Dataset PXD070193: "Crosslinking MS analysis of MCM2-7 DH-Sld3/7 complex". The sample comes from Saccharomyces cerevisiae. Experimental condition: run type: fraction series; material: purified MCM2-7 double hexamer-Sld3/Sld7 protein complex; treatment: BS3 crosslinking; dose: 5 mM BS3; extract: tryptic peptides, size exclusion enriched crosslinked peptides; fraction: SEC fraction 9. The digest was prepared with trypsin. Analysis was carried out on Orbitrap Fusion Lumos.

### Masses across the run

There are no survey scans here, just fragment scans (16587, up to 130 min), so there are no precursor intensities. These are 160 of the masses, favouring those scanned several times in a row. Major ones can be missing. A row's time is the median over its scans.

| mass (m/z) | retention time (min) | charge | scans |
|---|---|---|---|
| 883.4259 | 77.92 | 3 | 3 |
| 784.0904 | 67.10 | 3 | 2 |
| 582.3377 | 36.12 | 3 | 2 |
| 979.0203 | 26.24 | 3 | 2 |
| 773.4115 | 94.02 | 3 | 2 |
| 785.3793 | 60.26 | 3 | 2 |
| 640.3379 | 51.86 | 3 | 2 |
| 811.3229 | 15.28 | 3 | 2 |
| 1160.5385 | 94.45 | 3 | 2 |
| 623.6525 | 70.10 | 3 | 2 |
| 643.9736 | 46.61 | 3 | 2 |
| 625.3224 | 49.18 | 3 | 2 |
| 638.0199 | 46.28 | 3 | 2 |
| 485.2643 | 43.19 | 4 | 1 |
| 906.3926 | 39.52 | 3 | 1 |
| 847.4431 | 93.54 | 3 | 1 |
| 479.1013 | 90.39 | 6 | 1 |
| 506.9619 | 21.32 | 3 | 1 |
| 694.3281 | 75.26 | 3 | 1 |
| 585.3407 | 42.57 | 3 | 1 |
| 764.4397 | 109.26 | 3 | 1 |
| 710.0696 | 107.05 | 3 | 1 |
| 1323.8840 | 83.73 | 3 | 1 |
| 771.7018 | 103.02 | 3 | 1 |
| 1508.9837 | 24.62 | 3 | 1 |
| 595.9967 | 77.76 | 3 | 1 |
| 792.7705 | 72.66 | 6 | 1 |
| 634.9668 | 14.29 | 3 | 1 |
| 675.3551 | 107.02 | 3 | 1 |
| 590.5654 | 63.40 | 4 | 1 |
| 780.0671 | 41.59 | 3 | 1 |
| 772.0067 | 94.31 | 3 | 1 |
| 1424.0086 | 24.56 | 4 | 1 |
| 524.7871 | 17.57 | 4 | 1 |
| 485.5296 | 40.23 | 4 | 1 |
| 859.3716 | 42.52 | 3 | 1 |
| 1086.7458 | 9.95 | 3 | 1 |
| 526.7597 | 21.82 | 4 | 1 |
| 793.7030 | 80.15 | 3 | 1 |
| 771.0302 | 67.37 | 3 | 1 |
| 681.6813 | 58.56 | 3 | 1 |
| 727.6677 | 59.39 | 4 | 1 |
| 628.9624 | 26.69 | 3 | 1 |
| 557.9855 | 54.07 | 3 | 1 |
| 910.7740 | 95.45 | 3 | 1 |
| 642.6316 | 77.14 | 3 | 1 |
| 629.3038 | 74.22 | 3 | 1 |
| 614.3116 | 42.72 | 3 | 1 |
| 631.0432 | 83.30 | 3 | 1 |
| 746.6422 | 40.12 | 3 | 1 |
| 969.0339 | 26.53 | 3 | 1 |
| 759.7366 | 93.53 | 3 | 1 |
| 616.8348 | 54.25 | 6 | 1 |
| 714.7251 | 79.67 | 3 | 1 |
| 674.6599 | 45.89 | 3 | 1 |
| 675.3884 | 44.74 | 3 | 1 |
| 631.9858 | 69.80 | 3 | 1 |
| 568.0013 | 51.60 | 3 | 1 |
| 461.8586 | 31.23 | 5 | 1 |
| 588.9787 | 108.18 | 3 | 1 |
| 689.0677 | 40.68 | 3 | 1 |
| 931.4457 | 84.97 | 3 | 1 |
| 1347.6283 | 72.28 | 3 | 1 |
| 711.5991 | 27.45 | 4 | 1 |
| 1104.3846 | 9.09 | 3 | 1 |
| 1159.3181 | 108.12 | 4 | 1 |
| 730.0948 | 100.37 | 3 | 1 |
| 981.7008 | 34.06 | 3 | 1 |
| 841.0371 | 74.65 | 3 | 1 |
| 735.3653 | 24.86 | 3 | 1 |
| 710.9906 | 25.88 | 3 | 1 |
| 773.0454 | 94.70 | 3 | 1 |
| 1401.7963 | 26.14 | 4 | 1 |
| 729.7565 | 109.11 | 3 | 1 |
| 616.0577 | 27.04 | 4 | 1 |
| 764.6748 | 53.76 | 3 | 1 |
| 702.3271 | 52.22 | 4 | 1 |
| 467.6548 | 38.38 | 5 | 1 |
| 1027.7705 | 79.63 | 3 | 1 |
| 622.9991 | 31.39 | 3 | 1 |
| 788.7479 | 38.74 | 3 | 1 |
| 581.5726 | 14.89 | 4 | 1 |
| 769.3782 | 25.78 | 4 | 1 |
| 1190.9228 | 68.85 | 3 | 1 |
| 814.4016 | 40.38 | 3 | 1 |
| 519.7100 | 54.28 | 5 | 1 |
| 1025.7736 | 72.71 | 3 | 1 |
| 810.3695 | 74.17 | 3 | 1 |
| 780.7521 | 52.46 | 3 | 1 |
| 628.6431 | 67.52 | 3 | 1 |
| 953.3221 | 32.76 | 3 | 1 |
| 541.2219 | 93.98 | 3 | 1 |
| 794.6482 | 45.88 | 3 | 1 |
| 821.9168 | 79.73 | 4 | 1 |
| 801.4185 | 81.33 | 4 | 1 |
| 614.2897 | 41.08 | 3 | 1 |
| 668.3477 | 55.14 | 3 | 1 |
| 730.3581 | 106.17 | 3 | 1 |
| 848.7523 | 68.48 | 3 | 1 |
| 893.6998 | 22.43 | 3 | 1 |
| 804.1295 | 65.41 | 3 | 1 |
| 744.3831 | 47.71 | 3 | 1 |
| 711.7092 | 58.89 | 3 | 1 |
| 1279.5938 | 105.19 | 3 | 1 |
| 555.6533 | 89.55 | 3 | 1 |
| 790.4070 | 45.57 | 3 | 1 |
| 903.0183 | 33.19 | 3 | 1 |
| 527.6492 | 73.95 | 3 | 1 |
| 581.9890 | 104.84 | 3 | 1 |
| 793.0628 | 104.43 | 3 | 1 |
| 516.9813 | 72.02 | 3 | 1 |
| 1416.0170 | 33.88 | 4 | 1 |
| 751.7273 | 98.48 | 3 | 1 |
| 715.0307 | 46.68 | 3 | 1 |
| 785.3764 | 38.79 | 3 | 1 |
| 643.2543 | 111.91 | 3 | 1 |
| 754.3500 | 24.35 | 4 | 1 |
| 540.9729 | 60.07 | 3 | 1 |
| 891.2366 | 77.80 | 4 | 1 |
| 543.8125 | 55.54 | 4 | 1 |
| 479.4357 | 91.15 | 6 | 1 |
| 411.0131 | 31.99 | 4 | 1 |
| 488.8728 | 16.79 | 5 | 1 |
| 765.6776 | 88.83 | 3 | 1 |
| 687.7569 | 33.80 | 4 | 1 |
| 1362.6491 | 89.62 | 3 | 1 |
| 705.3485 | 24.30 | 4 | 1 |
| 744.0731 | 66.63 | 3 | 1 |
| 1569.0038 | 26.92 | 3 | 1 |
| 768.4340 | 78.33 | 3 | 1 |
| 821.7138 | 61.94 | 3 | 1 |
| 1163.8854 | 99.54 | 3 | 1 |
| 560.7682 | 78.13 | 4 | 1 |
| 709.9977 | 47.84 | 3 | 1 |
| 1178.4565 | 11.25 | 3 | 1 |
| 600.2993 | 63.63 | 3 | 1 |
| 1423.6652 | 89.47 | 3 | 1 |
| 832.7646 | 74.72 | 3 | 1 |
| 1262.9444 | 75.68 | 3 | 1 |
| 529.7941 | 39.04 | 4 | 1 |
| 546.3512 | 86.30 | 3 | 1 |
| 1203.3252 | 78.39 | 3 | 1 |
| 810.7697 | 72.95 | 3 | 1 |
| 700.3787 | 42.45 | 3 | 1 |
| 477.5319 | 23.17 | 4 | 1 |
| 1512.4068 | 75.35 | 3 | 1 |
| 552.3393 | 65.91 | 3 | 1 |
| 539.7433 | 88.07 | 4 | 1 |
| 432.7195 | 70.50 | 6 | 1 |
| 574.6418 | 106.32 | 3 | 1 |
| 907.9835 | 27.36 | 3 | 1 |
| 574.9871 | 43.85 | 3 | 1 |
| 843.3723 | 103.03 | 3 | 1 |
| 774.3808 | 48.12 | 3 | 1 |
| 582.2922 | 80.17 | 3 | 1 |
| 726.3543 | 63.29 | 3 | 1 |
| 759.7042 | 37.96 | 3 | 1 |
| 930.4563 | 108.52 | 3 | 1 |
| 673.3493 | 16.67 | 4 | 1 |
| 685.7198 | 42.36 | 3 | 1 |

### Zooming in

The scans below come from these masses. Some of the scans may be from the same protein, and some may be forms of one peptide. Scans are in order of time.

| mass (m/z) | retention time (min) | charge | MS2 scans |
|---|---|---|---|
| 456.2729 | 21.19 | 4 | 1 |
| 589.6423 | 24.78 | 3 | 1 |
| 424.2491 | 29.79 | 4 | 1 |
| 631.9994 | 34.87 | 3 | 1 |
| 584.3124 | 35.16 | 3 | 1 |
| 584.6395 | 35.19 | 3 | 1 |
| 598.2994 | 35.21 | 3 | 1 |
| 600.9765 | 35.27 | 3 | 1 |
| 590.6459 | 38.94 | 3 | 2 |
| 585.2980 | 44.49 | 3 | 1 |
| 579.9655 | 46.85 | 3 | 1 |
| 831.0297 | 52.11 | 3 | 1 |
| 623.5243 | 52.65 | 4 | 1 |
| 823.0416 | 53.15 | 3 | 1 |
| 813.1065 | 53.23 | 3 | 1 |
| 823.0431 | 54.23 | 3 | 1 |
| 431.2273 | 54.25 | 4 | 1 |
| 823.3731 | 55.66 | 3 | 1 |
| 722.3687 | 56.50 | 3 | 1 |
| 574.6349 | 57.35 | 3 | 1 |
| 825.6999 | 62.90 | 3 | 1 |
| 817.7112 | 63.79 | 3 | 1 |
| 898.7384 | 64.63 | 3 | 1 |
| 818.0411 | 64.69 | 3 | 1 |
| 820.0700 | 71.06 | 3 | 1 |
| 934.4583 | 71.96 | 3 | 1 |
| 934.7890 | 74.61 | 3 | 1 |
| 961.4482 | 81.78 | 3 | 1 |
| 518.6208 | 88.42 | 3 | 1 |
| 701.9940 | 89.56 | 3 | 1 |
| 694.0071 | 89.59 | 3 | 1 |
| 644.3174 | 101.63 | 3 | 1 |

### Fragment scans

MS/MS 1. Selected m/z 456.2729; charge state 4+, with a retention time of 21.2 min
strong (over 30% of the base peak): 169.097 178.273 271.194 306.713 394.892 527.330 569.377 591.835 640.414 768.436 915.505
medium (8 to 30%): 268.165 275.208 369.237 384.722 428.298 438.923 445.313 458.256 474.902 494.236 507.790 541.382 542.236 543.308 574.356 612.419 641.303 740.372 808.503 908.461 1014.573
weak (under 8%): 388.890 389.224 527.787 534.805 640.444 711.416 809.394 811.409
Annotated peaks: y2+ 275.208, y4+ 445.313, y5+ 574.356, y6+ 711.416, y7+ 768.436, y7++ 384.722, y8+ 915.505, y8++ 458.256, y9+ 1014.573, y9++ 507.790, y10++ 543.308, y11++ 591.835, y11+++ 394.892, b5+ 569.377, b6+ 640.414, b7++ 369.237, b8+ 808.503, a5+ 541.382, a6+ 612.419, AP internal 169.097, PAV internal 268.165
Peptide call: LVRSIAPAVFGHEAVKK
Match confidence: confident, 99%

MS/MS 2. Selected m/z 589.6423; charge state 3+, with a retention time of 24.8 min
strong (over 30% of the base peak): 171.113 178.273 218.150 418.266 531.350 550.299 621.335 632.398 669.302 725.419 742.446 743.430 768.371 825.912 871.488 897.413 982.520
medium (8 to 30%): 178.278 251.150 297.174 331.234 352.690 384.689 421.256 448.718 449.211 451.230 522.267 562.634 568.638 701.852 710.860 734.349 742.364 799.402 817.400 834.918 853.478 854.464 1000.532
Annotated peaks: y2+ 218.150, y3+ 331.234, y4+ 418.266, y5+ 531.350, y7+ 742.446, y13++ 742.364, b2+ 171.113, b4+ 421.256, b5+ 550.299, b6+ 621.335, b7+ 768.371, b7++ 384.689, b8+ 897.413, b8++ 449.211, y7-NH3+ 725.419, y8-NH3+ 853.478, y9-NH3+ 982.520, y15-NH3++ 825.912, IH internal 251.150, AIHE internal 451.230
Peptide call: VAIHEAM[+15.9949]EQQT[-18.0106]ISIAK
Match confidence: unlikely, 30%
Also possible: anything else [likely, 70%]

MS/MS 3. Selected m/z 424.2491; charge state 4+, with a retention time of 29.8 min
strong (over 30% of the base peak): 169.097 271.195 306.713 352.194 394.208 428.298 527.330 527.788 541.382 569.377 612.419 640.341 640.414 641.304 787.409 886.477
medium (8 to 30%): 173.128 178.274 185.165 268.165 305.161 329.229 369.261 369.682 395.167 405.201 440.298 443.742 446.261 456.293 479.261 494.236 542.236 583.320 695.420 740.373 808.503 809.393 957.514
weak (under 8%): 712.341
Against scan 1, the neutral mass is about 128.10 Da lighter. The peaks in common include that scan's b5+, b6+ and b8+. Moved by the same mass, divided by the ion's charge: that scan's y5+ to 446.261 (y4+ here), y6+ to 583.320 (y5+ here), y7+ to 640.341 (y6+ here), y8+ to 787.409 (y7+ here), y8++ to 394.208 (y7++ here).
Annotated peaks: y4+ 446.261, y5+ 583.320, y6+ 640.341, y7+ 787.409, y7++ 394.208, y8+ 886.477, y8++ 443.742, y9+ 957.514, y9++ 479.261, y10++ 527.788, y10+++ 352.194, b3+ 369.261, b4+ 456.293, b5+ 569.377, b6+ 640.414, b8+ 808.503, a2+ 185.165, a4+ 428.298, a5+ 541.382, a6+ 612.419, AP internal 169.097, PAV internal 268.165, GHEA internal 395.167
Peptide call: LVRSIAPAVFGHEAVK
Match confidence: confident, 99%

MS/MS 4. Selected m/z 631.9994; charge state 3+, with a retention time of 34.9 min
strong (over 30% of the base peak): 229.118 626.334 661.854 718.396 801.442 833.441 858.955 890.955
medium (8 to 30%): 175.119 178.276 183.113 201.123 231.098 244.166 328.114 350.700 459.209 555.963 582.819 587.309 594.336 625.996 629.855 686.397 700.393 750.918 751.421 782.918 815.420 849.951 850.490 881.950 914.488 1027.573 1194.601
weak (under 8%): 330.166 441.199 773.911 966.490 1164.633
Annotated peaks: y1+ 175.119, y4+ 587.309, y5+ 700.393, y5++ 350.700, y6+ 815.420, y7+ 914.488, y8+ 1027.573, y9+ 1164.633, y9++ 582.819, y10++ 626.334, y11++ 661.854, y12++ 718.396, y13++ 782.918, y14++ 833.441, y14+++ 555.963, y15++ 890.955, b2+ 229.118, b3+ 330.166, b4+ 459.209, b11+ 1194.601, y6-CH4SO+ 751.421, y7-CH4SO+ 850.490, y10-CH4SO++ 594.336, y11-CH4SO++ 629.855, y12-CH4SO++ 686.397, y13-CH4SO++ 750.918, y13-H2O++ 773.911, y14-CH4SO++ 801.442, y15-CH4SO++ 858.955, y15-H2O++ 881.950, b4-H2O+ 441.199, a2+ 201.123, prec-H2O+++ 625.996, TE internal 231.098
Peptide call: IDTELASHIVDLHM[+15.9949]KR
Match confidence: confident, 99%

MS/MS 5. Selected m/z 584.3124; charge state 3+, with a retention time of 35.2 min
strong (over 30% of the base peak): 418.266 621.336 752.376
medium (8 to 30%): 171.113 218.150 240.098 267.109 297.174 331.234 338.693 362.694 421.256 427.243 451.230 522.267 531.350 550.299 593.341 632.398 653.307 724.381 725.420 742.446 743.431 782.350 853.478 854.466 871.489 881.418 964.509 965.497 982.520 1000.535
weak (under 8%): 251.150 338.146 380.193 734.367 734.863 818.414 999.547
Annotated peaks: y2+ 218.150, y3+ 331.234, y4+ 418.266, y5+ 531.350, y7+ 742.446, y9+ 999.547, y13++ 734.367, b2+ 171.113, b4+ 421.256, b5+ 550.299, b6+ 621.336, b7+ 752.376, b8+ 881.418, y7-NH3+ 725.420, y8-NH3+ 853.478, y8-NH3++ 427.243, y9-NH3+ 982.520, a6+ 593.341, a7+ 724.381, IH internal 251.150, HE internal 267.109, HEA internal 338.146, IHE internal 380.193, AIHE internal 451.230, y13++ iso1 734.863
Peptide call: VAIHEAMEQQT[-18.0106]ISIAK
Match confidence: unlikely, 35%
Also possible: VAIHEAME[-18.0106]QQTISIAK [unlikely, 10%]; anything else [possible, 55%]

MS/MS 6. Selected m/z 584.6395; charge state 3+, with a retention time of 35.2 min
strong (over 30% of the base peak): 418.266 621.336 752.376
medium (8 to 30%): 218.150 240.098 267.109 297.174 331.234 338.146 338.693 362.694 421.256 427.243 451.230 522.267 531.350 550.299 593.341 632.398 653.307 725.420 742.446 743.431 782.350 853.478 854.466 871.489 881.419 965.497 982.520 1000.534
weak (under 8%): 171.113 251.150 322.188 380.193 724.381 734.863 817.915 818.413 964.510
Annotated peaks: y2+ 218.150, y3+ 331.234, y4+ 418.266, y5+ 531.350, y6+ 632.398, y7+ 743.431, y8+ 871.489, y9+ 1000.534, y13++ 734.863, b2+ 171.113, b4+ 421.256, b5+ 550.299, b6+ 621.336, b7+ 752.376, b8+ 881.419, y7-H2O+ 725.420, y8-H2O+ 853.478, y8-NH3+ 854.466, y8-H2O++ 427.243, y9-H2O+ 982.520, y15-H2O++ 817.915, y15-NH3++ 818.413, a6+ 593.341, a7+ 724.381, QQ[-17.0265] internal 240.098, IH internal 251.150, HE internal 267.109, AIH internal 322.188, HEA internal 338.146, IHE internal 380.193, AIHE internal 451.230
Peptide call: VAIHEAMEQQ[-17.0265]TISIAK
Match confidence: possible, 50%
Also possible: VAIHEAMEQ[-17.0265]QTISIAK [unlikely, 25%]; anything else [unlikely, 25%]

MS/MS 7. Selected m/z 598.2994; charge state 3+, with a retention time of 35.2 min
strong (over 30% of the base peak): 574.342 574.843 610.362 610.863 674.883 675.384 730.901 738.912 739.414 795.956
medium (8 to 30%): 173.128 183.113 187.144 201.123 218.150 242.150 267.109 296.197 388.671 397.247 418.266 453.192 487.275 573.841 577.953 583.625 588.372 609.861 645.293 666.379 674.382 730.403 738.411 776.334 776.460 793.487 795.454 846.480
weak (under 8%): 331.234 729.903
Annotated peaks: y2+ 218.150, y3+ 331.234, y4+ 418.266, b6+ 645.293, b7+ 776.334, b7++ 388.671, b8++ 453.192, y2-NH3+ 201.123
Peptide call: VAIHEAMEQQTISIAK + an aluminium ion in place of three protons (+23.958 Da) (site open)
Match confidence: possible, 40%
Also possible: anything else [possible, 60%]

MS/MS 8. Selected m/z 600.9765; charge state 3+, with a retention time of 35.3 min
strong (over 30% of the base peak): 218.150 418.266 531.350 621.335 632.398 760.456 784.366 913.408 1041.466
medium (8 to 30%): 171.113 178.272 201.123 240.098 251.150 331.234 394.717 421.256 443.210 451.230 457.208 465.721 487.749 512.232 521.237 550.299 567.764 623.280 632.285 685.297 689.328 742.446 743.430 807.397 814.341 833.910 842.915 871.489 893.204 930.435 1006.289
Annotated peaks: y2+ 218.150, y3+ 331.234, y4+ 418.266, y5+ 531.350, y6+ 632.398, y7+ 760.456, b2+ 171.113, b4+ 421.256, b5+ 550.299, b6+ 621.335, b7+ 784.366, b8+ 913.408, b8++ 457.208, b9+ 1041.466, b9++ 521.237, y2-NH3+ 201.123, y7-H2O+ 742.446, y7-NH3+ 743.430, y8-NH3+ 871.489, y14-NH3++ 807.397, y15-NH3++ 842.915, b9-H2O++ 512.232, IH internal 251.150, AIHE internal 451.230
Peptide call: VAIHEAM[+31.9898]EQQTISIAK
Match confidence: probable, 90%

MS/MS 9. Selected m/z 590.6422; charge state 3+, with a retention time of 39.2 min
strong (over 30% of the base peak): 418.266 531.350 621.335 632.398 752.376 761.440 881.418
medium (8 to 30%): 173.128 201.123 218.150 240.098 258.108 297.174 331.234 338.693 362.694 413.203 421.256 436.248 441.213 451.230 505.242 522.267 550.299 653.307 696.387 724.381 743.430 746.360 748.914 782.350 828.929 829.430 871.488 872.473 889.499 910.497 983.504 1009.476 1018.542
Relative to scan 8, this peptide measures about 31.00 Da lighter. Shared peaks include that scan's b4+, b5+, b6+, y2+, y3+, y4+, y5+ and y6+.
Annotated peaks: y2+ 218.150, y3+ 331.234, y4+ 418.266, y5+ 531.350, y6+ 632.398, y7+ 761.440, y8+ 889.499, y9+ 1018.542, b4+ 421.256, b5+ 550.299, b6+ 621.335, b7+ 752.376, b8+ 881.418, b8++ 441.213, b9+ 1009.476, b9++ 505.242, y2-NH3+ 201.123, y7-H2O+ 743.430, y8-H2O+ 871.488, y8-NH3+ 872.473, y8-H2O++ 436.248, a7+ 724.381, EQ-H2O internal 240.098, EQ internal 258.108, AIHE internal 451.230
Peptide call: VAIHEAMEQQ[+0.9840]TISIAK
Match confidence: confident, 99%

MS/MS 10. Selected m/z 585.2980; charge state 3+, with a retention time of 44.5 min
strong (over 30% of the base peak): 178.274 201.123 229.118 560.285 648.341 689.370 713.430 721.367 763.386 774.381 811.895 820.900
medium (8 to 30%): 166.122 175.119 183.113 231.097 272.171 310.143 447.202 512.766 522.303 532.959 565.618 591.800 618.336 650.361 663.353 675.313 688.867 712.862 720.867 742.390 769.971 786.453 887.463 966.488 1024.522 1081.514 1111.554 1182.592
Relative to scan 4, this peptide measures about 140.10 Da lighter. The peaks in common include that scan's b2+. Shifted by that mass: that scan's y4+ to 447.202 (y3+ here), y5+ to 560.285 (y4+ here), y6+ to 675.313 (y5+ here), y7+ to 774.381 (y6+ here), y8+ to 887.463 (y7+ here).
Annotated peaks: y2+ 310.143, y3+ 447.202, y4+ 560.285, y5+ 675.313, y6+ 774.381, y7+ 887.463, y8+ 1024.522, y8++ 512.766, y9+ 1111.554, y10+ 1182.592, y10++ 591.800, y11++ 648.341, y12++ 712.862, y13++ 763.386, y14++ 820.900, b2+ 229.118, y14-H2O++ 811.895, a2+ 201.123, TE internal 231.097
Peptide call: IDTELASHIVDLHM[+31.9898]K
Match confidence: probable, 90%

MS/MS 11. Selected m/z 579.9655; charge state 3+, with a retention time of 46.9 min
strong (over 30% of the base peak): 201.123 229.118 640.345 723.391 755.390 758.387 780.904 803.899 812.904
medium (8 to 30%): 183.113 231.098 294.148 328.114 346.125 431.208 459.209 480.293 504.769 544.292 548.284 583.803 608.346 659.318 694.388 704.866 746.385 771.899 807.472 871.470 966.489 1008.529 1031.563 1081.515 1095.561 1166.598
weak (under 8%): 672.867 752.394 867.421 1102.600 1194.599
Relative to scan 4, this peptide measures about 156.10 Da lighter. Recurring here: scan 4's b2+, b4+ and b11+. Shifted by that mass: scan 4's y4+ to 431.208 (y3+ here), y5+ to 544.292 (y4+ here), y6+ to 659.318 (y5+ here), y7+ to 758.387 (y6+ here), y8+ to 871.470 (y7+ here).
Annotated peaks: y2+ 294.148, y3+ 431.208, y4+ 544.292, y5+ 659.318, y6+ 758.387, y7+ 871.470, y8+ 1008.529, y8++ 504.769, y9+ 1095.561, y9++ 548.284, y10+ 1166.598, y10++ 583.803, y11++ 640.345, y12++ 704.866, y13++ 755.390, y14++ 812.904, b2+ 229.118, b4+ 459.209, b8+ 867.421, b11+ 1194.599, y4-CH4SO+ 480.293, y6-CH4SO+ 694.388, y7-CH4SO+ 807.472, y9-CH4SO+ 1031.563, y10-CH4SO+ 1102.600, y11-CH4SO++ 608.346, y12-CH4SO++ 672.867, y13-CH4SO++ 723.391, y13-H2O++ 746.385, y14-CH4SO++ 780.904, y14-H2O++ 803.899, a2+ 201.123, TE internal 231.098, DTE-H2O internal 328.114, DTE internal 346.125
Peptide call: IDTELASHIVDLHM[+15.9949]K
Match confidence: confident, 99%

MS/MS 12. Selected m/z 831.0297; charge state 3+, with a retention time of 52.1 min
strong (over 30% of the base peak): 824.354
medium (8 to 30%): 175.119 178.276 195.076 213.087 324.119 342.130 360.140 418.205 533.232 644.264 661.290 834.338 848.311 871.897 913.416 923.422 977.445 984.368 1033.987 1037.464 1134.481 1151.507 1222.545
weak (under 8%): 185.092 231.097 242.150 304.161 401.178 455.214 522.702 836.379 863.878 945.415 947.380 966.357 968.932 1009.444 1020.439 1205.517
Annotated peaks: none
Peptide call: no confident match

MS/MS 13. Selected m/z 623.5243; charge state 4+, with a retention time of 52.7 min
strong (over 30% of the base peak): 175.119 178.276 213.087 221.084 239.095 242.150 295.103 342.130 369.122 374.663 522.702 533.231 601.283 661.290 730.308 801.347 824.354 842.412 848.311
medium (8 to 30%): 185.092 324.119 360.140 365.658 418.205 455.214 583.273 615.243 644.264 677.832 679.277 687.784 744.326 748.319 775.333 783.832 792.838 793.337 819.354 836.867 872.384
Annotated peaks: none
Peptide call: unidentified

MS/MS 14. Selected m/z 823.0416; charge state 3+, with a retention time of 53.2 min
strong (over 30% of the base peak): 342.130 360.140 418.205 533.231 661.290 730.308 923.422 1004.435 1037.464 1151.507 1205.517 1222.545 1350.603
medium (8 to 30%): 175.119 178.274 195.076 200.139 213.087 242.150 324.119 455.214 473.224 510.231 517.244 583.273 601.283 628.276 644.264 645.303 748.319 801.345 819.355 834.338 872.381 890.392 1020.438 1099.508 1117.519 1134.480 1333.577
Annotated peaks: y1+ 175.119, y3+ 418.205, y4+ 533.231, y5+ 661.290, y7+ 923.422, y8+ 1037.464, y9+ 1151.507, y10+ 1222.545, y11+ 1350.603, b3+ 360.140, b4+ 473.224, b5+ 601.283, b6+ 748.319, b7+ 819.355, b8+ 890.392, b9+ 1004.435, b10+ 1117.519, y5-NH3+ 644.264, y8-NH3+ 1020.438, y8-H2O++ 510.231, y9-NH3+ 1134.480, y10-NH3+ 1205.517, y11-NH3+ 1333.577, b2-H2O+ 213.087, b3-H2O+ 342.130, b4-H2O+ 455.214, b5-H2O+ 583.273, b6-H2O+ 730.308, b7-H2O+ 801.345, b8-H2O+ 872.381, b10-H2O+ 1099.508, LQ internal 242.150
Peptide call: ETELQM[+15.9949]AANLQANNVYQDNER
Match confidence: confident, 99%

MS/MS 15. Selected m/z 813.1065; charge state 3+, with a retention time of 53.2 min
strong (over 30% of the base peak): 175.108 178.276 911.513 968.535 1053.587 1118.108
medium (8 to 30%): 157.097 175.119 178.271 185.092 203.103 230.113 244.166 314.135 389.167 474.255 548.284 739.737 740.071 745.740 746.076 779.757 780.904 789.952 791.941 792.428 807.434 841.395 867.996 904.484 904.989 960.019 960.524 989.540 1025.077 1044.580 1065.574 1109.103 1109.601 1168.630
Annotated peaks: y14++ 789.952, y16++ 867.996, y17++ 911.513, y18++ 968.535, y19++ 1025.077, y20++ 1053.587, y21++ 1118.108, y21+++ 745.740, y22++ 1168.630, b2+ 203.103, b4+ 389.167, y18-NH3++ 960.019, y20-H2O++ 1044.580, y21-H2O++ 1109.103, y21-NH3++ 1109.601, b2-H2O+ 185.092, b3-H2O+ 314.135, a2+ 175.108, prec-NH3+++ 807.434, GV internal 157.097, y21+++ iso1 746.076, y18-NH3++ iso1 960.524
Peptide call: TTEGLNSGVTGLRSLGVRDLTYK
Match confidence: probable, 90%

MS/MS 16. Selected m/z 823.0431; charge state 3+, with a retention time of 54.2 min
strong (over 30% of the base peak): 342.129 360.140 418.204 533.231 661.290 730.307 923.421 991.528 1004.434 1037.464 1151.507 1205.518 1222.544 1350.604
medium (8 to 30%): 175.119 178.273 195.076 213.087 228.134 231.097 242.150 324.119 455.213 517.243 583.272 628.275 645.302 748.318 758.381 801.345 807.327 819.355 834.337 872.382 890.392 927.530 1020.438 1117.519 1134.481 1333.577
The same precursor as scan 14. Shared peaks include scan 14's y3+, y4+, y5+, y7+, y8+, y9+, y10+ and y11+.
Annotated peaks: y1+ 175.119, y3+ 418.204, y4+ 533.231, y5+ 661.290, y7+ 923.421, y8+ 1037.464, y9+ 1151.507, y10+ 1222.544, y11+ 1350.604, b2+ 231.097, b3+ 360.140, b6+ 748.318, b7+ 819.355, b8+ 890.392, b9+ 1004.434, b10+ 1117.519, y6-NH3+ 807.327, y8-NH3+ 1020.438, y9-NH3+ 1134.481, y10-NH3+ 1205.518, y11-NH3+ 1333.577, b2-H2O+ 213.087, b3-H2O+ 342.129, b4-H2O+ 455.213, b5-H2O+ 583.272, b6-H2O+ 730.307, b7-H2O+ 801.345, b8-H2O+ 872.382, NL internal 228.134, LQ internal 242.150
Peptide call: ETELQM[+15.9949]AANLQANNVYQDNER
Match confidence: confident, 99%

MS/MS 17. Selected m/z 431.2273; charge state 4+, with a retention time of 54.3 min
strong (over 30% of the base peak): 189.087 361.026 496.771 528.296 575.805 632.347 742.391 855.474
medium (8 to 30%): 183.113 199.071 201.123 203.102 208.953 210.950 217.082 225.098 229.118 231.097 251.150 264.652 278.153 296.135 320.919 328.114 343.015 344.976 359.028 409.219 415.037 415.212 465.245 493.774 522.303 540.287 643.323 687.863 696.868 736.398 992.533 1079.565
Relative to scan 11, the neutral mass is about 15.99 Da lighter. Recurring here: that scan's b2+. Moved by the same mass: that scan's y2+ to 278.153, y3+ to 415.212, y4+ to 528.296, y6+ to 742.391, y7+ to 855.474.
Annotated peaks: y2+ 278.153, y3+ 415.212, y4+ 528.296, y4++ 264.652, y6+ 742.391, y7+ 855.474, y8+ 992.533, y8++ 496.771, y10++ 575.805, y11++ 632.347, y12++ 696.868, b2+ 229.118, b6+ 643.323, b10+ 1079.565, b10++ 540.287, y12-H2O++ 687.863, a2+ 201.123, DT-CO internal 189.087, DT-H2O internal 199.071, TE-CO internal 203.102, DT internal 217.082, SH internal 225.098, TE internal 231.097, HI internal 251.150, ASH internal 296.135, LASH internal 409.219, HIVD internal 465.245
Peptide call: IDTELASHIVDLHMK
Match confidence: confident, 99%

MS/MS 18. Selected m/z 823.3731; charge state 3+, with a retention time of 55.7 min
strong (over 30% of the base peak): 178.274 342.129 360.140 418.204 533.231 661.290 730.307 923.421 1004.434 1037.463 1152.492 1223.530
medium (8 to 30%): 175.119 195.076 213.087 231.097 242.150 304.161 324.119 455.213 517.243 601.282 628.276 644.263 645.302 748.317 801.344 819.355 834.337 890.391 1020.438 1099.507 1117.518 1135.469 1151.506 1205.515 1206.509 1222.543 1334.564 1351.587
Compared with scan 16, this peptide measures about 0.99 Da heavier. The peaks in common include scan 16's b9+, b10+, y1+, y3+, y4+, y5+, y7+ and y8+. Moved by the same mass: that scan's y9+ to 1152.492, y10+ to 1223.530, y11+ to 1351.587.
Annotated peaks: y1+ 175.119, y2+ 304.161, y3+ 418.204, y4+ 533.231, y5+ 661.290, y7+ 923.421, y8+ 1037.463, y9+ 1152.492, y10+ 1223.530, y11+ 1351.587, b2+ 231.097, b3+ 360.140, b5+ 601.282, b6+ 748.317, b7+ 819.355, b8+ 890.391, b9+ 1004.434, b10+ 1117.518, y5-NH3+ 644.263, y8-NH3+ 1020.438, y9-NH3+ 1135.469, y10-H2O+ 1205.515, y10-NH3+ 1206.509, y11-NH3+ 1334.564, b2-H2O+ 213.087, b3-H2O+ 342.129, b4-H2O+ 455.213, b6-H2O+ 730.307, b7-H2O+ 801.344, b10-H2O+ 1099.507, LQ internal 242.150
Peptide call: ETELQM[+15.9949]AANLQAN[+0.9840]NVYQDNER
Match confidence: probable, 95%

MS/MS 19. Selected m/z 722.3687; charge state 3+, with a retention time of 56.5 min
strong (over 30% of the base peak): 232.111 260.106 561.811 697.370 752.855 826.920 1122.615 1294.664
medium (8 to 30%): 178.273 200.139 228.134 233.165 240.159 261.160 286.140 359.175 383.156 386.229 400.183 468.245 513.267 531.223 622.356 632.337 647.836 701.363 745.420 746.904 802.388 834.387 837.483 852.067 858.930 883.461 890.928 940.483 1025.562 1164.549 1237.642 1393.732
Annotated peaks: y5+ 622.356, y7+ 837.483, y9+ 1025.562, y10+ 1122.615, y10++ 561.811, y11+ 1237.642, y12+ 1294.664, y12++ 647.836, y13+ 1393.732, y13++ 697.370, y14++ 746.904, y15++ 826.920, y16++ 883.461, y17++ 940.483, b3+ 286.140, b4+ 400.183, b5+ 513.267, b4-NH3+ 383.156, IN-CO internal 200.139, IN internal 228.134, C[+57.0215]V-CO internal 232.111, FL-CO internal 233.165, C[+57.0215]V internal 260.106, FL internal 261.160, C[+57.0215]VV internal 359.175
Peptide call: GDINIC[+57.0215]VVGDPSTSKSQFLK
Match confidence: confident, 99%

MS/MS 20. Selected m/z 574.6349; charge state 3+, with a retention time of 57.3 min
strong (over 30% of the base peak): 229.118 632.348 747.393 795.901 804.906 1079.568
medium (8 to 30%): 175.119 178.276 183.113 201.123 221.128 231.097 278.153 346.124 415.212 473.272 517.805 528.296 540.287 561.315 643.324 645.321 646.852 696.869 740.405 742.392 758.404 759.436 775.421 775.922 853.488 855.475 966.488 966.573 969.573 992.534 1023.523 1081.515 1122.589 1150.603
The same neutral mass as scan 17, at another charge, but 3 min later. The peaks in common include that scan's y2+, y3+, y4+, y6+, y7+, y8+, y11++ and y12++.
Annotated peaks: y2+ 278.153, y3+ 415.212, y4+ 528.296, y6+ 742.392, y7+ 855.475, y8+ 992.534, y10+ 1150.603, y11++ 632.348, y12++ 696.869, y13++ 747.393, y14++ 804.906, b2+ 229.118, b6+ 643.324, b10+ 1079.568, b10++ 540.287, y14-H2O++ 795.901, a2+ 201.123, TE internal 231.097, DTE internal 346.124
Peptide call: IDTELASHIVDLHMK
Match confidence: confident, 99%

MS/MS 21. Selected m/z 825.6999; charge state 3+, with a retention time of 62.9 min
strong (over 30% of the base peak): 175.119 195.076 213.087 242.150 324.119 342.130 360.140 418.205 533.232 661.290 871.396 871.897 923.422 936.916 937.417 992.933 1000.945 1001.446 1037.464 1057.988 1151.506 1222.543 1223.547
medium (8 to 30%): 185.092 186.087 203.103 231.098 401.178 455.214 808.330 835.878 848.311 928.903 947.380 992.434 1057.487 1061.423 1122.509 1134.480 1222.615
Annotated peaks: none
Peptide call: no confident match

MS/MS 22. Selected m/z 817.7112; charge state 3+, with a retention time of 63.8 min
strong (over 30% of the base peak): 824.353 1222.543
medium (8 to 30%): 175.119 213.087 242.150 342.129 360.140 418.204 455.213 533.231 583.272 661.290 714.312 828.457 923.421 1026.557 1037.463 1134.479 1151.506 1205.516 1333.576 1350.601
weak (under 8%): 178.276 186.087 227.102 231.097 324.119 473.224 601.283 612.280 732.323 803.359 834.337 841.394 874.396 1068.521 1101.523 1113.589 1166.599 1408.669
Relative to scan 14, this peptide measures about 15.99 Da lighter. Recurring here: scan 14's y3+, y4+, y5+, y7+, y8+, y9+, y10+ and y11+. Shifted by that mass: scan 14's b6+ to 732.323, b7+ to 803.359, b8+ to 874.396, b10+ to 1101.523.
Annotated peaks: y1+ 175.119, y3+ 418.204, y4+ 533.231, y5+ 661.290, y6+ 824.353, y7+ 923.421, y8+ 1037.463, y9+ 1151.506, y10+ 1222.543, y11+ 1350.601, b2+ 231.097, b3+ 360.140, b4+ 473.224, b5+ 601.283, b6+ 732.323, b7+ 803.359, b8+ 874.396, b10+ 1101.523, y9-NH3+ 1134.479, y10-NH3+ 1205.516, y11-NH3+ 1333.576, b2-H2O+ 213.087, b3-H2O+ 342.129, b4-H2O+ 455.213, b5-H2O+ 583.272, b6-H2O+ 714.312, AN internal 186.087, LQ internal 242.150
Peptide call: ETELQMAANLQANNVYQDNER
Match confidence: confident, 99%

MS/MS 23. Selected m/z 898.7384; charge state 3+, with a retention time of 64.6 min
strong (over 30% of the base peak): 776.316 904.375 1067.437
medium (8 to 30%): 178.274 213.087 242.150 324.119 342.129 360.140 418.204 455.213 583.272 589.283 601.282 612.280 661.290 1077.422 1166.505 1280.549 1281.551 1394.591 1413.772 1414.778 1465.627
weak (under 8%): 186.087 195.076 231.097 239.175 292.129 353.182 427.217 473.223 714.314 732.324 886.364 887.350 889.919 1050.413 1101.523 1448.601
Against scan 22, the neutral mass is about 243.08 Da heavier. Shared peaks include that scan's b2+, b3+, b4+, b5+, b6+ and b10+. Shifted by that mass: that scan's y1+ to 418.204 (y3+ here), y3+ to 661.290 (y5+ here), y4+ to 776.316 (y6+ here), y5+ to 904.375 (y7+ here), y6+ to 1067.437 (y8+ here).
Annotated peaks: y3+ 418.204, y5+ 661.290, y6+ 776.316, y7+ 904.375, y8+ 1067.437, y9+ 1166.505, y10+ 1280.549, y11+ 1394.591, y12+ 1465.627, b2+ 231.097, b3+ 360.140, b4+ 473.223, b5+ 601.282, b6+ 732.324, b10+ 1101.523, y7-H2O+ 886.364, y7-NH3+ 887.350, y8-NH3+ 1050.413, y12-NH3+ 1448.601, b2-H2O+ 213.087, b3-H2O+ 342.129, b4-H2O+ 455.213, b5-H2O+ 583.272, b6-H2O+ 714.314, AN internal 186.087, LQ internal 242.150, YQ internal 292.129, y10+ iso1 1281.551
Peptide call: ETELQMAANLQANNVYQDNERDQ
Match confidence: confident, 99%

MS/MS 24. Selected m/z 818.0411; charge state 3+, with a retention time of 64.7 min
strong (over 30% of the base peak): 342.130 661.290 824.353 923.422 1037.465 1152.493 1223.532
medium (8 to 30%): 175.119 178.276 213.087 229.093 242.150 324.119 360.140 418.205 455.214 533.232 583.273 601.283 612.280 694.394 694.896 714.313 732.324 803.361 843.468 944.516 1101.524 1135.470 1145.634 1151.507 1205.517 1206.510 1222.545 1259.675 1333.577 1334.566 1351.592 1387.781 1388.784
Relative to scan 22, this peptide measures about 0.99 Da heavier. The peaks in common include that scan's b10+, y1+, y3+, y4+, y5+, y6+, y7+ and y8+. Shifted by that mass: that scan's y9+ to 1152.493, y10+ to 1223.532, y11+ to 1351.592.
Annotated peaks: y1+ 175.119, y3+ 418.205, y4+ 533.232, y5+ 661.290, y6+ 824.353, y7+ 923.422, y8+ 1037.465, y9+ 1152.493, y10+ 1223.532, y11+ 1351.592, b3+ 360.140, b5+ 601.283, b6+ 732.324, b7+ 803.361, b10+ 1101.524, y9-NH3+ 1135.470, y10-H2O+ 1205.517, y10-NH3+ 1206.510, y11-H2O+ 1333.577, y11-NH3+ 1334.566, b2-H2O+ 213.087, b3-H2O+ 342.130, b4-H2O+ 455.214, b5-H2O+ 583.273, b6-H2O+ 714.313, LQ internal 242.150
Peptide call: ETELQMAANLQAN[+0.9840]NVYQDNER
Match confidence: probable, 95%

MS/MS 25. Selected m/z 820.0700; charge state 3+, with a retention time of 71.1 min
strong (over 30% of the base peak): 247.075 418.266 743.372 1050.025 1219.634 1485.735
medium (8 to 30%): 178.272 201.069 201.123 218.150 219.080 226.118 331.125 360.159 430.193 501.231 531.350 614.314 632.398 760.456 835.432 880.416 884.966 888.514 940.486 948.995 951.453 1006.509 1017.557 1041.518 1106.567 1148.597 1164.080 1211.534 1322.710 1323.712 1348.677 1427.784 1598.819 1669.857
Against scan 8, this peptide measures about 657.28 Da heavier. Shared peaks include that scan's y2+, y4+, y5+, y6+ and y7+.
Annotated peaks: y2+ 218.150, y4+ 418.266, y5+ 531.350, y6+ 632.398, y7+ 760.456, y8+ 888.514, y9+ 1017.557, y10+ 1148.597, y11+ 1219.634, y12+ 1348.677, y13+ 1485.735, y13++ 743.372, y14+ 1598.819, y15+ 1669.857, y15++ 835.432, y16++ 884.966, y17++ 948.995, y18++ 1006.509, y19++ 1050.025, y20++ 1106.567, y21++ 1164.080, b2+ 247.075, b3+ 360.159, y2-NH3+ 201.123, y17-NH3++ 940.486, y19-NH3++ 1041.518, a2+ 219.080, SDQ internal 331.125, SDQV internal 430.193
Peptide call: MDISDQVAIHEAMEQQTISIAK
Match confidence: confident, 99%

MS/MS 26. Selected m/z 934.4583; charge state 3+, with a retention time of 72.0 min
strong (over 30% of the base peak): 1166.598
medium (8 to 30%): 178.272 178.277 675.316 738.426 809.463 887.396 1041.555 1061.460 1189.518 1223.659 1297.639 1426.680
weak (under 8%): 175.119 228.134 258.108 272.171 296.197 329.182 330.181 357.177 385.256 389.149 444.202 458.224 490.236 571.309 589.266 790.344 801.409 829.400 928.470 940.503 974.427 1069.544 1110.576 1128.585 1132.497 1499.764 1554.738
Annotated peaks: y1+ 175.119, y4+ 490.236, y6+ 675.316, y7+ 790.344, y8+ 887.396, y8++ 444.202, y9+ 974.427, y10+ 1061.460, y11+ 1132.497, y12+ 1189.518, b7+ 829.400, b8+ 928.470, b9+ 1041.555, b10+ 1128.585, b14+ 1499.764, b3-H2O+ 330.181, b10-H2O+ 1110.576, b11-H2O+ 1223.659, a7+ 801.409, NI internal 228.134, IGAS internal 329.182
Peptide call: ISFLAC[+57.0215]HVISIGSNIGASSPDANSNNR
Match confidence: confident, 99%

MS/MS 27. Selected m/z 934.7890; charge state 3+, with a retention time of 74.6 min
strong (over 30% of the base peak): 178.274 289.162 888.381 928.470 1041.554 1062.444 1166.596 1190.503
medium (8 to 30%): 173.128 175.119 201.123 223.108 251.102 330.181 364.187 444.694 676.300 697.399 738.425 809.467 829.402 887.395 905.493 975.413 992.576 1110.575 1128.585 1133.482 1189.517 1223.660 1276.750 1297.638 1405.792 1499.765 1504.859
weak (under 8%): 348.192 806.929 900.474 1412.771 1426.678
Relative to scan 26, the neutral mass is about 0.99 Da heavier. Shared peaks include that scan's b7+, b8+, b9+, b10+, b14+ and y1+. Moved by the same mass, divided by the ion's charge: scan 26's y6+ to 676.300, y8+ to 888.381, y8++ to 444.694, y9+ to 975.413, y10+ to 1062.444.
Annotated peaks: y1+ 175.119, y2+ 289.162, y6+ 676.300, y8+ 888.381, y8++ 444.694, y9+ 975.413, y10+ 1062.444, y11+ 1133.482, y12+ 1190.503, b2+ 201.123, b3+ 348.192, b7+ 829.402, b8+ 928.470, b9+ 1041.554, b10+ 1128.585, b14+ 1499.765, b15++ 806.929, b3-H2O+ 330.181, b10-H2O+ 1110.575, b11-H2O+ 1223.660, a2+ 173.128, a8+ 900.474
Peptide call: ISFLAC[+57.0215]HVISIGSNIGASSPDANSN[+0.9840]NR
Match confidence: probable, 90%

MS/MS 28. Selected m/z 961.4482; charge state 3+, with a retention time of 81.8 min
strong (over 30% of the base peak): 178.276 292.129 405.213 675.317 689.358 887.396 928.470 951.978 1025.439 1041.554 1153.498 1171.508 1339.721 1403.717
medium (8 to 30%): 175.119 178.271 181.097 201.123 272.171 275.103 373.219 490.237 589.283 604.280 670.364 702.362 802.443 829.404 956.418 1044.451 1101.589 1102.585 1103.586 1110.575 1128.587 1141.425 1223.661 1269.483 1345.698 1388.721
Annotated peaks: y1+ 175.119, y4+ 490.237, y5+ 604.280, y6+ 675.317, y8+ 887.396, y10+ 1141.425, y12+ 1269.483, b2+ 201.123, b7+ 829.404, b8+ 928.470, b9+ 1041.554, b10+ 1128.587, y9-H3PO4+ 956.418, y12-H3PO4+ 1171.508, b10-H2O+ 1110.575, b11-H2O+ 1223.661
Peptide call: ISFLAC[+57.0215]HVISIGSNIGASS[+79.9663]PDANSNNR picked at isotope +1
Match confidence: probable, 95%

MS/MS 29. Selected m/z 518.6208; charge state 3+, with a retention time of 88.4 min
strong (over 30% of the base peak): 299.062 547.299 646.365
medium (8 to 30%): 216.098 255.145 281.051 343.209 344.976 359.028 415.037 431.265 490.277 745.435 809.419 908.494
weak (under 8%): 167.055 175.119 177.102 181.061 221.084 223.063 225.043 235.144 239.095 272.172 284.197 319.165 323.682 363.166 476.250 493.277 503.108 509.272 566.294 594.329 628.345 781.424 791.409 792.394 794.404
Annotated peaks: y1+ 175.119, y2+ 272.172, y3+ 343.209, y4+ 490.277, y5+ 547.299, y7+ 745.435, b2+ 216.098, b3+ 363.166, b4+ 476.250, b5++ 323.682, b6+ 809.419, b7+ 908.494, y2-NH3+ 255.145, b5-H2O+ 628.345, b6-H2O+ 791.409, b6-NH3+ 792.394, a6+ 781.424, LK[+42.0106] internal 284.197, FLK[+42.0106] internal 431.265, FLK[+42.0106]Y internal 594.329
Peptide call: SQFLK[+42.0106]YVVGFAPR
Match confidence: probable, 90%

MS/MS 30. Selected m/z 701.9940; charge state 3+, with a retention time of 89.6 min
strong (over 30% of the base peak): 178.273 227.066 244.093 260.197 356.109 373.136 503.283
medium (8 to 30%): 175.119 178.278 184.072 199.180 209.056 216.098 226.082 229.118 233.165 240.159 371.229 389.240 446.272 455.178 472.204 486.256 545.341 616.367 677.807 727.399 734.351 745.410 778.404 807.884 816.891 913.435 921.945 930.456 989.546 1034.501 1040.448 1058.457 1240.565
Annotated peaks: y2+ 260.197, y3+ 389.240, y4+ 503.283, y5+ 616.367, y6+ 745.410, y9+ 1058.457, y14++ 816.891, b2+ 244.093, b3+ 373.136, b4+ 472.204, y3-H2O+ 371.229, y4-NH3+ 486.256, y6-H2O+ 727.399, y9-H2O+ 1040.448, y11-H2O+ 1240.565, y12-H2O++ 677.807, y13-H2O++ 734.351, y14-H2O++ 807.884, y16-H2O++ 921.945, b2-H2O+ 226.082, b2-NH3+ 227.066, b3-NH3+ 356.109, b4-NH3+ 455.178, a2+ 216.098, EV internal 229.118
Peptide call: DQEVFLNSLSSDEINELK, carrying an aluminium ion in place of three protons (+23.958 Da) at an undetermined site
Match confidence: probable, 90%

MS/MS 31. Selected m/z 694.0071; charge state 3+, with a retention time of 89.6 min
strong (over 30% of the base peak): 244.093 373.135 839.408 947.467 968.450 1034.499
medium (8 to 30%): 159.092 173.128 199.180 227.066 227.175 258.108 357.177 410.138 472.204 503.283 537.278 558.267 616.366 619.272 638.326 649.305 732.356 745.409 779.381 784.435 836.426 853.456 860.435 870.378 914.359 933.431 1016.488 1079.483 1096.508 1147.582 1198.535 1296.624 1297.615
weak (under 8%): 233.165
Relative to scan 30, the neutral mass is about 23.96 Da lighter. Recurring here: scan 30's b2+, b3+, b4+, y4+, y5+ and y6+. Shifted by that mass: that scan's y9+ to 1034.499.
Annotated peaks: y4+ 503.283, y5+ 616.366, y6+ 745.409, y7+ 860.435, y8+ 947.467, y9+ 1034.499, y10+ 1147.582, b2+ 244.093, b3+ 373.135, b4+ 472.204, b5+ 619.272, b6+ 732.356, b8+ 933.431, y9-H2O+ 1016.488, b2-NH3+ 227.066, QE internal 258.108, QEV internal 357.177
Peptide call: DQEVFLNSLSSDEINELK
Match confidence: confident, 99%

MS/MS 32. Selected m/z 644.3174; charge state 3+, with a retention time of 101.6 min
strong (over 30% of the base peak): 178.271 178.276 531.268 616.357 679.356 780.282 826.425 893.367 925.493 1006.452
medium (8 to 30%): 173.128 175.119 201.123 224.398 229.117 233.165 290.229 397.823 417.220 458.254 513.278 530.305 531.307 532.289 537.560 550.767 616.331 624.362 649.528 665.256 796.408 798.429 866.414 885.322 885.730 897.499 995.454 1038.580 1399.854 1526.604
Annotated peaks: y5+ 665.256, y6+ 780.282, y7+ 893.367, y8+ 1006.452, b4+ 532.289, b5+ 679.356, b6+ 826.425, b7+ 925.493, b8+ 1038.580, a6+ 798.429, a7+ 897.499
Peptide call: RFDLFFVILDDC[+57.0215]NEK
Match confidence: confident, 99%

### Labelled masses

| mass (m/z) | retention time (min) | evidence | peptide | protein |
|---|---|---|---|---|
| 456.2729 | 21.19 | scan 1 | LVRSIAPAVFGHEAVKK | MCM6 |
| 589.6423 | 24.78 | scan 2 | VAIHEAM[+15.9949]EQQT[-18.0106]ISIAK (only a guess) | MCM6 (or a close relative), if the peptide is right |
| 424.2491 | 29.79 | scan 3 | LVRSIAPAVFGHEAVK | MCM6 |
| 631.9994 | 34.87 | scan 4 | IDTELASHIVDLHM[+15.9949]KR | MCM6 |
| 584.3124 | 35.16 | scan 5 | VAIHEAMEQQT[-18.0106]ISIAK (only a guess) | MCM6 (or a close relative), if the peptide is right |
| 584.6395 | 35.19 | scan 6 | VAIHEAMEQQ[-17.0265]TISIAK (only a guess) | MCM6 (or a close relative), if the peptide is right |
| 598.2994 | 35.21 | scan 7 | VAIHEAMEQQTISIAK with an aluminium ion in place of three protons (+23.958 Da); the site is not settled (only a guess) | MCM6 (or a close relative), if the peptide is right |
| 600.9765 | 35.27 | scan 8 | VAIHEAM[+31.9898]EQQTISIAK | MCM6 (or a close relative) |
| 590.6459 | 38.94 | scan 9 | VAIHEAMEQQ[+0.9840]TISIAK | MCM6 (or a close relative) |
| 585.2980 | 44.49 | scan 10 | IDTELASHIVDLHM[+31.9898]K | MCM6 |
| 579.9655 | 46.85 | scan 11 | IDTELASHIVDLHM[+15.9949]K | MCM6 |
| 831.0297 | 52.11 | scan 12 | unknown | - |
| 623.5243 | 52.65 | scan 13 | unknown | - |
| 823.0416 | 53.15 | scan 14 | ETELQM[+15.9949]AANLQANNVYQDNER | MCM6 |
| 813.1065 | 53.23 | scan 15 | TTEGLNSGVTGLRSLGVRDLTYK | MCM6 |
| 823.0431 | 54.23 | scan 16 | ETELQM[+15.9949]AANLQANNVYQDNER | MCM6 |
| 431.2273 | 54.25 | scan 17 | IDTELASHIVDLHMK | MCM6 |
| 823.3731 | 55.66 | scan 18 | ETELQM[+15.9949]AANLQAN[+0.9840]NVYQDNER | MCM6 |
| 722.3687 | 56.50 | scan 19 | GDINIC[+57.0215]VVGDPSTSKSQFLK | MCM6 |
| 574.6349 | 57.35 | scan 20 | IDTELASHIVDLHMK | MCM6 |
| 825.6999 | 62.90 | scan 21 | unknown | - |
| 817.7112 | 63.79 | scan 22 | ETELQMAANLQANNVYQDNER | MCM6 |
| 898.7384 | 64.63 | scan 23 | ETELQMAANLQANNVYQDNERDQ | MCM6 |
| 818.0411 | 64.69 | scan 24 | ETELQMAANLQAN[+0.9840]NVYQDNER | MCM6 |
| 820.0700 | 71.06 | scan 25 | MDISDQVAIHEAMEQQTISIAK | MCM6 |
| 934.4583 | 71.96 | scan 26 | ISFLAC[+57.0215]HVISIGSNIGASSPDANSNNR | MCM6 |
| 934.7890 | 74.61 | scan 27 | ISFLAC[+57.0215]HVISIGSNIGASSPDANSN[+0.9840]NR | MCM6 |
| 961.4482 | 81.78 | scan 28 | ISFLAC[+57.0215]HVISIGSNIGASS[+79.9663]PDANSNNR picked at isotope +1 | MCM6 |
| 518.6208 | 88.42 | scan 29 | SQFLK[+42.0106]YVVGFAPR | MCM6 |
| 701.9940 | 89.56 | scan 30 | DQEVFLNSLSSDEINELK with an aluminium ion in place of three protons (+23.958 Da) (unlocalised) | MCM6 |
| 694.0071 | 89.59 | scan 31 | DQEVFLNSLSSDEINELK | MCM6 |
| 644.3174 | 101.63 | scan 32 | RFDLFFVILDDC[+57.0215]NEK | MCM6 |

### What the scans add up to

- Scans 1, 3, 4, 8, 9, 10, 11, 14, 15, 16, 17, 18, 19, 20, 22, 23, 24, 25, 26, 27, 28, 29, 30, 31 and 32: 14 peptides of DNA replication licensing factor MCM6 (MCM6, P53091). These scans cover residues 429-517, 529-545, 567-594, 644-665 and 708-738 of its 1017 residues. 1 of the peptides could also come from a close relative. Scans 2, 5, 6 and 7 may belong here too.